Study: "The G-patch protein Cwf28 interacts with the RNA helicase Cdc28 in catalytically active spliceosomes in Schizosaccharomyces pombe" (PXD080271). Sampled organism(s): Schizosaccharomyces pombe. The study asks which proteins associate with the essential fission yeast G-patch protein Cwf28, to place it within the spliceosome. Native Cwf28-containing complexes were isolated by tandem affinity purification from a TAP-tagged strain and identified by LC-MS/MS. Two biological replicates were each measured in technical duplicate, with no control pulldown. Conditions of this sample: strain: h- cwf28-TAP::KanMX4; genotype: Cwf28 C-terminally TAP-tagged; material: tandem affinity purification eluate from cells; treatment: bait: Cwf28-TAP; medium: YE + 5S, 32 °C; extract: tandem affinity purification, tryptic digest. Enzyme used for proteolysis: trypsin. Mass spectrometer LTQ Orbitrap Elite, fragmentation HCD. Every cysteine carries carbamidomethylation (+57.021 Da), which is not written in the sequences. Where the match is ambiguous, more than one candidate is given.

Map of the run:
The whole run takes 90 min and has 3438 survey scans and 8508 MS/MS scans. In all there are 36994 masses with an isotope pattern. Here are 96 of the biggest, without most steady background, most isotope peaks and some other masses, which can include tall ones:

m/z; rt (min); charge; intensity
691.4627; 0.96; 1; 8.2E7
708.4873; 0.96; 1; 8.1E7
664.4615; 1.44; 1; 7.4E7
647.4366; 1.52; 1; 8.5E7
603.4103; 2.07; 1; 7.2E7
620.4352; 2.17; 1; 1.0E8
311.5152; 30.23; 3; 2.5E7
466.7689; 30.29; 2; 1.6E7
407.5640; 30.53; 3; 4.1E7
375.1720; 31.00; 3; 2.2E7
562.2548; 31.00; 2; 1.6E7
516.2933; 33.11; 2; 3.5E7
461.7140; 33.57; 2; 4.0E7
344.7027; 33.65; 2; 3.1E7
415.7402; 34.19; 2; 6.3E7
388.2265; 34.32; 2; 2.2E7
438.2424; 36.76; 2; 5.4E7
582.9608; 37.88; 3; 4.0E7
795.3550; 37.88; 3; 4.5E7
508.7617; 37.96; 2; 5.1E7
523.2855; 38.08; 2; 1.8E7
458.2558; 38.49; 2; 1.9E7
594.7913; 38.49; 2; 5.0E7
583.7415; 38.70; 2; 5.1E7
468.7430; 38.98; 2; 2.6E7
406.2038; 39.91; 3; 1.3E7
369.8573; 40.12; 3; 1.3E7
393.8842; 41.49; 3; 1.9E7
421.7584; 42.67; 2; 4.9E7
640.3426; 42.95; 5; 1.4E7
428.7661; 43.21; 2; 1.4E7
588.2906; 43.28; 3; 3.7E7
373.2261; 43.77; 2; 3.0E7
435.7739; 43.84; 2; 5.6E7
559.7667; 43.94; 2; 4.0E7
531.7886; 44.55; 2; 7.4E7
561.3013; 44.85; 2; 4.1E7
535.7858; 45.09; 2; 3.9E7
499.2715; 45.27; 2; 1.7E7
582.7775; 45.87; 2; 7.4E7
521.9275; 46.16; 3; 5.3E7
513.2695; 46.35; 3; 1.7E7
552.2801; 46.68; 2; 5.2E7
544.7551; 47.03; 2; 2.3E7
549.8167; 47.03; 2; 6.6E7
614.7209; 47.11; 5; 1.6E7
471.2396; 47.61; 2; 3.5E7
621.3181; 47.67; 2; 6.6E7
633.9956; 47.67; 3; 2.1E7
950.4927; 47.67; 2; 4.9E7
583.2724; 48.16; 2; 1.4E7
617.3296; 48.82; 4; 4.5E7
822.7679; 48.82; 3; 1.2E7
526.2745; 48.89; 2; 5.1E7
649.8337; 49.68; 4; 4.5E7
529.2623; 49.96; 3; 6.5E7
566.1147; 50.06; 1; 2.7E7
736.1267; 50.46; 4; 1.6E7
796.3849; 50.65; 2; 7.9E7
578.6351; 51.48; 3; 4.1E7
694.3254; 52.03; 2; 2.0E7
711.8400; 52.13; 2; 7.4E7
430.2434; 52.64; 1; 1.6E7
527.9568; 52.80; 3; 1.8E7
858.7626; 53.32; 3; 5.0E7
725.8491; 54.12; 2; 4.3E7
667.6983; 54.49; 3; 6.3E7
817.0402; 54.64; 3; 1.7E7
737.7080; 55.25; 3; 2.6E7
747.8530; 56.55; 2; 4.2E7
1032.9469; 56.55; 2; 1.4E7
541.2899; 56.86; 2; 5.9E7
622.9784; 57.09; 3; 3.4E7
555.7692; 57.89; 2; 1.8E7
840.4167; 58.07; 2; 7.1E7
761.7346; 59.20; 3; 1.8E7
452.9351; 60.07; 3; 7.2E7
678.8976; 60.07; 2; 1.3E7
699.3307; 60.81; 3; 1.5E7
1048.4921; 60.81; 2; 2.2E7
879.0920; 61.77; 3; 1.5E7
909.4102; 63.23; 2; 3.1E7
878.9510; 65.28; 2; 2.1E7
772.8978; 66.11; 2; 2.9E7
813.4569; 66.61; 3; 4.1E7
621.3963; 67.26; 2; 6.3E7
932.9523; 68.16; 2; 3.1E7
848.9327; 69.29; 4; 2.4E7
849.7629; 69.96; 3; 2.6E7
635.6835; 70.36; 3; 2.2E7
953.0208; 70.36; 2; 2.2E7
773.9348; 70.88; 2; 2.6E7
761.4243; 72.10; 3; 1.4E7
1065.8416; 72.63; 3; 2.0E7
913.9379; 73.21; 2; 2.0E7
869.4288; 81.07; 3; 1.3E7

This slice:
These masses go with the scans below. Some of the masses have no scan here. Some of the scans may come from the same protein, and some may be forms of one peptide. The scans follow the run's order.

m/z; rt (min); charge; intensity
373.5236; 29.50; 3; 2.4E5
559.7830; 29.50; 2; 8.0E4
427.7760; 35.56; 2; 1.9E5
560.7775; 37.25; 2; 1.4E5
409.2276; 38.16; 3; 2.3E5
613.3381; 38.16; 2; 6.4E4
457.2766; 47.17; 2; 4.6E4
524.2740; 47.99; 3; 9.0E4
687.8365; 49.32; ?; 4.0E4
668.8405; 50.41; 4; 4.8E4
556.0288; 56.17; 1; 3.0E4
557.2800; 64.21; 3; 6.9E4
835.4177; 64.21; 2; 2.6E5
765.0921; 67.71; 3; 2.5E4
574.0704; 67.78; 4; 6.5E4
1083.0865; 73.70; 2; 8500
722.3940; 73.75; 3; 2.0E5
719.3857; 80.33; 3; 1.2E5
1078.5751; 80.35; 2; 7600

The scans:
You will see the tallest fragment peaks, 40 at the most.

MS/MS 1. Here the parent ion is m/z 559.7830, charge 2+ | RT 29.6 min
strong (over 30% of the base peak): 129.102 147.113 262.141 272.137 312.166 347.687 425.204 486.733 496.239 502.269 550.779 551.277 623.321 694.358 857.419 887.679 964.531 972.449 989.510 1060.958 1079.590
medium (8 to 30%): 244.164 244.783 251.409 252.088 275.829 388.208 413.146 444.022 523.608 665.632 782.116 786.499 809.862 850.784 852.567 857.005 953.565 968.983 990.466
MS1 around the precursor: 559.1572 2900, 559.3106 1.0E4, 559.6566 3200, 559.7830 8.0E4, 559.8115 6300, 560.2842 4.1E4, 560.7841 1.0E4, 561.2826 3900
Sequences that fit:
1) DRHTLAYDK - 0.99
Explained peaks: 147.113 = y1 | 262.141 = y2 | 425.204 = y3 | 496.239 = y4 | 502.269 = y8++ | 272.137 = b2 | 623.321 = b5 | 312.166 = b5++ | 694.358 = b6 | 347.687 = b6++ | 857.419 = b7 | 972.449 = b8 | 486.733 = b8++ | 129.102 = y1-H2O | 550.779 = parent-H2O++ | 551.277 = parent-NH3++

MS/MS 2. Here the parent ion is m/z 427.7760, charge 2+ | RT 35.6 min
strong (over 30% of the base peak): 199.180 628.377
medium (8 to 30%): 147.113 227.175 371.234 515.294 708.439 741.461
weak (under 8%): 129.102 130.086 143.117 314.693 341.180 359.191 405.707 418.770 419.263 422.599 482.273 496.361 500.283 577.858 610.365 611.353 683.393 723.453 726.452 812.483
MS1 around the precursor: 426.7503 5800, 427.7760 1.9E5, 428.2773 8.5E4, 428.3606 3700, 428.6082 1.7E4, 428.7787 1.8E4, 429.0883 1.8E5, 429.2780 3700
Sequences that fit:
1) LILRPDK - 0.99
Explained peaks: 147.113 = y1 | 359.191 = y3 | 515.294 = y4 | 628.377 = y5 | 314.693 = y5++ | 741.461 = y6 | 371.234 = y6++ | 227.175 = b2 | 496.361 = b4 | 708.439 = b6 | 129.102 = y1-H2O | 130.086 = y1-NH3 | 341.180 = y3-H2O | 610.365 = y5-H2O | 611.353 = y5-NH3 | 723.453 = y6-H2O | 199.180 = a2 | 418.770 = parent-H2O++ | 419.263 = parent-NH3++ | 482.273 = LRPD internal

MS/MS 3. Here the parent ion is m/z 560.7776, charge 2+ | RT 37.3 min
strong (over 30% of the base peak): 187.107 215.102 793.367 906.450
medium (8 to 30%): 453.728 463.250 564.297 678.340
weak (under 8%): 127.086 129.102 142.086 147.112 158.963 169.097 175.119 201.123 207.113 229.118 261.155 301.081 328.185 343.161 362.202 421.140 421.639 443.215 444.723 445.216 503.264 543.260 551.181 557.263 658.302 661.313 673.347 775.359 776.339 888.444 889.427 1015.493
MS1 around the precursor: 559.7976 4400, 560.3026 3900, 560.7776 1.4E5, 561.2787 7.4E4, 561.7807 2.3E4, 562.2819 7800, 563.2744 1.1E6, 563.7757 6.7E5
Sequences that fit:
1) DVLDNTTTNK - 0.99
Explained peaks: 147.112 = y1 | 261.155 = y2 | 362.202 = y3 | 463.250 = y4 | 564.297 = y5 | 678.340 = y6 | 793.367 = y7 | 906.450 = y8 | 453.728 = y8++ | 503.264 = y9++ | 215.102 = b2 | 328.185 = b3 | 443.215 = b4 | 658.302 = b6 | 129.102 = y1-H2O | 661.313 = y6-NH3 | 775.359 = y7-H2O | 776.339 = y7-NH3 | 888.444 = y8-H2O | 889.427 = y8-NH3 | 444.723 = y8-H2O++ | 445.216 = y8-NH3++ | 187.107 = a2 | 201.123 = LD-CO internal | 229.118 = LD internal | 343.161 = LDN internal

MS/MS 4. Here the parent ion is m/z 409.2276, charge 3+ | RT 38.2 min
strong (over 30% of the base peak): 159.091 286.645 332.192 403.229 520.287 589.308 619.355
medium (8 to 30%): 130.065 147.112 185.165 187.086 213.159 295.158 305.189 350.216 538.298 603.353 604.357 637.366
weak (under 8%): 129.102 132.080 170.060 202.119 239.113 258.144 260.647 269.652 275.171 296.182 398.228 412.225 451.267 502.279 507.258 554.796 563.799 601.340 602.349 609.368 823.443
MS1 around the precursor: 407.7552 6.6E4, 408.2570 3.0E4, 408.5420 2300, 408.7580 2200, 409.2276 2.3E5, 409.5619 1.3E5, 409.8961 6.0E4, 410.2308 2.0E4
Sequences that fit:
1) VIHTSVWAGQK - 0.99
Explained peaks: 147.112 = y1 | 275.171 = y2 | 332.192 = y3 | 403.229 = y4 | 202.119 = y4++ | 589.308 = y5 | 295.158 = y5++ | 507.258 = y9++ | 563.799 = y10++ | 213.159 = b2 | 350.216 = b3 | 451.267 = b4 | 538.298 = b5 | 269.652 = b5++ | 637.366 = b6 | 823.443 = b7 | 412.225 = b7++ | 129.102 = y1-H2O | 258.144 = y2-NH3 | 286.645 = y5-NH3++ | 554.796 = y10-H2O++ | 520.287 = b5-H2O | 260.647 = b5-H2O++ | 619.355 = b6-H2O | 185.165 = a2 | 609.368 = a6 | 239.113 = HT internal | 159.091 = imm(W)

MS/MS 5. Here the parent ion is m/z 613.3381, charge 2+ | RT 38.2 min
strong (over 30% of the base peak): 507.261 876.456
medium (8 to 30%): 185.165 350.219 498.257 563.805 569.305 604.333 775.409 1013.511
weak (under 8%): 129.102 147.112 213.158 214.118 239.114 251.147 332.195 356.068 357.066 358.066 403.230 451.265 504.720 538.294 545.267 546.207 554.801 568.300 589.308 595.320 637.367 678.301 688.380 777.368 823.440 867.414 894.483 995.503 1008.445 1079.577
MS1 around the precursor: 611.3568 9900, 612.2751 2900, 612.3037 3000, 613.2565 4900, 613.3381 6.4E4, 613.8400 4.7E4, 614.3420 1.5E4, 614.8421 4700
Same neutral mass as scan 4, at another charge and at about the same time. The peaks in common include scan 4's b6, b7, y1, y3, y4, y5, y9++ and y10++.
Sequences that fit:
1) VIHTSVWAGQK - 0.99
Explained peaks: 147.112 = y1 | 332.195 = y3 | 403.230 = y4 | 589.308 = y5 | 688.380 = y6 | 775.409 = y7 | 876.456 = y8 | 1013.511 = y9 | 507.261 = y9++ | 563.805 = y10++ | 213.158 = b2 | 350.219 = b3 | 451.265 = b4 | 538.294 = b5 | 637.367 = b6 | 823.440 = b7 | 894.483 = b8 | 1079.577 = b10 | 129.102 = y1-H2O | 995.503 = y9-H2O | 498.257 = y9-H2O++ | 554.801 = y10-H2O++ | 185.165 = a2 | 604.333 = parent-H2O++ | 239.114 = HT internal

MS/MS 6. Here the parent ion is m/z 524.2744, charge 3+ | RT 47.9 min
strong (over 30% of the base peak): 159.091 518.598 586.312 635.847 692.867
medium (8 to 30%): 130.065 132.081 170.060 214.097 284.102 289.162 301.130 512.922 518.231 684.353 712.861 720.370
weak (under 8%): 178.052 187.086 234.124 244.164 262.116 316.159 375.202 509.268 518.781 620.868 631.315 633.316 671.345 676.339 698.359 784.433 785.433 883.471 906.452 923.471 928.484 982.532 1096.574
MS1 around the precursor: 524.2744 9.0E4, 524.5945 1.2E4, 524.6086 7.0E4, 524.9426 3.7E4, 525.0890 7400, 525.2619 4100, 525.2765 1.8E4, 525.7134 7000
Sequences that fit:
1) WNVSRPSLLNDNR - 0.99
Explained peaks: 289.162 = y2 | 518.231 = y4 | 631.315 = y5 | 316.159 = y5++ | 928.484 = y8 | 586.312 = y10++ | 635.847 = y11++ | 692.867 = y12++ | 301.130 = b2 | 684.353 = y12-NH3++ | 284.102 = b2-NH3 | 923.471 = b8-NH3 | 518.781 = b9-NH3++ | 633.316 = b11-NH3++ | 518.598 = parent-NH3+++ | 159.091 = imm(W)

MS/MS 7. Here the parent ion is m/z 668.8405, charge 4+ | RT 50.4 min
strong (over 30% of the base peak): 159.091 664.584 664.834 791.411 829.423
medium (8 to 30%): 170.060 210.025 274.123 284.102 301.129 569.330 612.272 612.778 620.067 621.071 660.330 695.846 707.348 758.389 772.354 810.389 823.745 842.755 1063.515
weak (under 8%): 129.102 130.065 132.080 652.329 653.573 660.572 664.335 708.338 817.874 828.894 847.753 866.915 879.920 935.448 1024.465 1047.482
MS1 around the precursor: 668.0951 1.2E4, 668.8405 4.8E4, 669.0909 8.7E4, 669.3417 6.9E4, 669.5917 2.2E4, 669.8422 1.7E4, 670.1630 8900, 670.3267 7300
Sequences that fit:
1) WNVSRPSLLNDNRDVLDNTTTNK - 0.90
Explained peaks: 695.846 = y12++ | 810.389 = y14++ | 866.915 = y15++ | 758.389 = y20+++ | 791.411 = y21+++ | 829.423 = y22+++ | 301.129 = b2 | 842.755 = b22+++ | 129.102 = y1-H2O | 660.330 = y6-H2O | 284.102 = b2-NH3 | 664.335 = parent-H2O++++ | 664.584 = parent-NH3++++ | 159.091 = imm(W) | 664.834 = parent-NH3++++ iso1

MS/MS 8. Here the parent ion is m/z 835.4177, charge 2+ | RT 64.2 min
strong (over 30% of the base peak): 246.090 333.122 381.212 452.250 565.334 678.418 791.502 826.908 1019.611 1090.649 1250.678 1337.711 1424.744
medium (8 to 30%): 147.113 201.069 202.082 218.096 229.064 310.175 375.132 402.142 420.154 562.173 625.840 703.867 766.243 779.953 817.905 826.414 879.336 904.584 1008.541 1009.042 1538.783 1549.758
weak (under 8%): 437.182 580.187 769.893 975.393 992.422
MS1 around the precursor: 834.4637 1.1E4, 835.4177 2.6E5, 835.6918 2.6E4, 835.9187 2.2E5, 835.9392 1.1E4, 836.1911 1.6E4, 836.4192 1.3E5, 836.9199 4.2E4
Sequences that fit:
1) MNSSCADILLLAAYK - 0.99
Explained peaks: 147.113 = y1 | 310.175 = y2 | 381.212 = y3 | 452.250 = y4 | 565.334 = y5 | 678.418 = y6 | 791.502 = y7 | 904.584 = y8 | 1019.611 = y9 | 1090.649 = y10 | 1250.678 = y11 | 625.840 = y11++ | 1337.711 = y12 | 1424.744 = y13 | 1538.783 = y14 | 769.893 = y14++ | 246.090 = b2 | 333.122 = b3 | 420.154 = b4 | 580.187 = b5 | 766.243 = b7 | 879.336 = b8 | 992.422 = b9 | 703.867 = y13-H2O++ | 229.064 = b2-NH3 | 402.142 = b4-H2O | 562.173 = b5-H2O | 975.393 = b9-NH3 | 218.096 = a2 | 826.414 = parent-H2O++ | 826.908 = parent-NH3++ | 202.082 = NS internal

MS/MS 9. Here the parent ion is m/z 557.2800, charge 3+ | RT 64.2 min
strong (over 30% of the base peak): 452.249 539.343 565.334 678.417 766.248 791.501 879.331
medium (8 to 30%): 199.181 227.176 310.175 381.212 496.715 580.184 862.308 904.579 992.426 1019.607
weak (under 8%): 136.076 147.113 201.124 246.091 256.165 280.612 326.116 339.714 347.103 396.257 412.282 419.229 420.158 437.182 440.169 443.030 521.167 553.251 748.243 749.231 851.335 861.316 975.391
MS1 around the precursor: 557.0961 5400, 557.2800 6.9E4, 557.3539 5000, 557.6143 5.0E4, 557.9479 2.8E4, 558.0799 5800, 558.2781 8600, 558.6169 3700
Same neutral mass as scan 8, at another charge and at about the same time. The peaks in common include that scan's y2, y3, y4, y5, y6, y7, y8 and y9.
Sequences that fit:
1) MNSSCADILLLAAYK - 0.99
Explained peaks: 147.113 = y1 | 310.175 = y2 | 381.212 = y3 | 452.249 = y4 | 565.334 = y5 | 678.417 = y6 | 339.714 = y6++ | 791.501 = y7 | 396.257 = y7++ | 904.579 = y8 | 1019.607 = y9 | 246.091 = b2 | 420.158 = b4 | 580.184 = b5 | 766.248 = b7 | 879.331 = b8 | 992.426 = b9 | 748.243 = b7-H2O | 861.316 = b8-H2O | 862.308 = b8-NH3 | 975.391 = b9-NH3 | 851.335 = a8 | 199.181 = IL-CO internal | 227.176 = IL internal | 256.165 = LAA internal | 347.103 = CAD internal | 419.229 = LAAY internal | 136.076 = imm(Y)

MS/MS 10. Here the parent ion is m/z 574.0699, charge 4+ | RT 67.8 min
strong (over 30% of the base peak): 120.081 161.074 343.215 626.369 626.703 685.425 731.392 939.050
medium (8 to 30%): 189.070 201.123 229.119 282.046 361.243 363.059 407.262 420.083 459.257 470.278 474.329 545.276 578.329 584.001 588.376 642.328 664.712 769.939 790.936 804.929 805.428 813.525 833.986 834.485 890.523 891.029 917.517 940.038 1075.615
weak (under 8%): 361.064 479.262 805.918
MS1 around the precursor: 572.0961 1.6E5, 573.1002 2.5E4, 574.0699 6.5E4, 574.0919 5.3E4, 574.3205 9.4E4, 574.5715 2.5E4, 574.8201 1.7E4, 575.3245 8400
Sequences that fit:
1) KGMLDPLEVHLLDFPNITIK - 0.90
Explained peaks: 361.243 = y3 | 474.329 = y4 | 588.376 = y5 | 685.425 = y6 | 343.215 = y6++ | 769.939 = y13++ | 545.276 = b5 | 642.328 = b6 | 731.392 = b13++ | 804.929 = b14++ | 479.262 = LEVH internal | 120.081 = imm(F) | 805.428 = b14++ iso1

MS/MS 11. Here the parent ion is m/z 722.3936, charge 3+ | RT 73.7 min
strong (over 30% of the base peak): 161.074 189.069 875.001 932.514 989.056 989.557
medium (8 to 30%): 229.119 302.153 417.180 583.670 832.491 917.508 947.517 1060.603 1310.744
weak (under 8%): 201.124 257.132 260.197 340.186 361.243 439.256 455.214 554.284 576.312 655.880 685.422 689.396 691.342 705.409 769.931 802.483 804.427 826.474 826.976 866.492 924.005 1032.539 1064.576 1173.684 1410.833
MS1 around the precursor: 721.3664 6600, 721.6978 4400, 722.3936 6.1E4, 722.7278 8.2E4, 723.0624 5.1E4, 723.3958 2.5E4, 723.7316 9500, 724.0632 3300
Against scan 10, this peptide measures about 128.09 Da lighter. Recurring here: that scan's y3, y6 and y13++. Moved by the same mass: that scan's b5 to 417.180 (b4 here).
Sequences that fit:
1) GMLDPLEVHLLDFPNITIK - 0.99
Explained peaks: 260.197 = y2 | 361.243 = y3 | 685.422 = y6 | 832.491 = y7 | 947.517 = y8 | 1060.603 = y9 | 1173.684 = y10 | 1310.744 = y11 | 655.880 = y11++ | 705.409 = y12++ | 769.931 = y13++ | 826.474 = y14++ | 875.001 = y15++ | 932.514 = y16++ | 989.056 = y17++ | 189.069 = b2 | 302.153 = b3 | 417.180 = b4 | 866.492 = y15-NH3++ | 924.005 = y16-NH3++ | 161.074 = a2 | 201.124 = LD-CO internal | 229.119 = LD internal | 340.186 = PLE internal | 439.256 = LDPL internal | 455.214 = DPLE internal | 576.312 = PLEVH internal | 689.396 = PLEVHL internal | 826.976 = y14++ iso1 | 989.557 = y17++ iso1

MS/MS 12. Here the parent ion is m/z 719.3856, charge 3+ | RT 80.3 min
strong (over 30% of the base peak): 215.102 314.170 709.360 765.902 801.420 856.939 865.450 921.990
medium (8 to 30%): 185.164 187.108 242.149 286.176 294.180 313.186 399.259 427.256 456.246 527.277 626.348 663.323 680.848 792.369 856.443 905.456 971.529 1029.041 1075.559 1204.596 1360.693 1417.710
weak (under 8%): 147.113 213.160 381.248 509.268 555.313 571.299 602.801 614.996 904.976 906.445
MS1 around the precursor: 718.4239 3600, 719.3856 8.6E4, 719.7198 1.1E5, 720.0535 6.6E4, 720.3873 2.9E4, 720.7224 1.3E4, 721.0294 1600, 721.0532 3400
Sequences that fit:
1) VDVIQALGGVEGILEHTMFK - 0.99
Explained peaks: 147.113 = y1 | 294.180 = y2 | 663.323 = y5 | 792.369 = y6 | 905.456 = y7 | 1075.559 = y9 | 1204.596 = y10 | 602.801 = y10++ | 1360.693 = y12 | 680.848 = y12++ | 1417.710 = y13 | 709.360 = y13++ | 765.902 = y14++ | 801.420 = y15++ | 865.450 = y16++ | 921.990 = y17++ | 614.996 = y17+++ | 971.529 = y18++ | 1029.041 = y19++ | 215.102 = b2 | 314.170 = b3 | 427.256 = b4 | 555.313 = b5 | 626.348 = b6 | 856.443 = y16-H2O++ | 856.939 = y16-NH3++ | 187.108 = a2 | 286.176 = a3 | 399.259 = a4 | 185.164 = VI-CO internal | 213.160 = VI internal | 242.149 = IQ internal | 313.186 = IQA internal | 456.246 = DVIQ internal

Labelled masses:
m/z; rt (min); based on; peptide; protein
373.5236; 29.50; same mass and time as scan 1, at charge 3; DRHTLAYDK; spp42
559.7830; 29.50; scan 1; DRHTLAYDK; spp42
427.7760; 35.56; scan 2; LILRPDK; spp42
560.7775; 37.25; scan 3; DVLDNTTTNK; spp42
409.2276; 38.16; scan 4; VIHTSVWAGQK; spp42
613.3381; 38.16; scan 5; VIHTSVWAGQK; spp42
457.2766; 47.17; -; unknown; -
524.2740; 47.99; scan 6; WNVSRPSLLNDNR; spp42
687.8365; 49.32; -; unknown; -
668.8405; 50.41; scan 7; WNVSRPSLLNDNRDVLDNTTTNK; spp42
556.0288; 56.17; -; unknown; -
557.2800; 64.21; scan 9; MNSSCADILLLAAYK; spp42
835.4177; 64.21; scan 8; MNSSCADILLLAAYK; spp42
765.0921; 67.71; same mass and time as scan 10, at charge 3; KGMLDPLEVHLLDFPNITIK; spp42
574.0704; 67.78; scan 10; KGMLDPLEVHLLDFPNITIK; spp42
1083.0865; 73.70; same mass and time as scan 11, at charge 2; GMLDPLEVHLLDFPNITIK; spp42
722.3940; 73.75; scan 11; GMLDPLEVHLLDFPNITIK; spp42
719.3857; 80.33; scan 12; VDVIQALGGVEGILEHTMFK; spp42
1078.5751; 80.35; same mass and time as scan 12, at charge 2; VDVIQALGGVEGILEHTMFK; spp42

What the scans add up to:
- Scans 1, 2, 3, 4, 5, 6, 7, 8, 9, 10, 11 and 12: 10 peptides of Pre-mRNA-splicing factor spp42 (spp42, O14187). These scans cover residues 1450-1458, 1496-1515, 1646-1683, 1845-1855, 1890-1909 and 1976-1982 of its 2363 residues.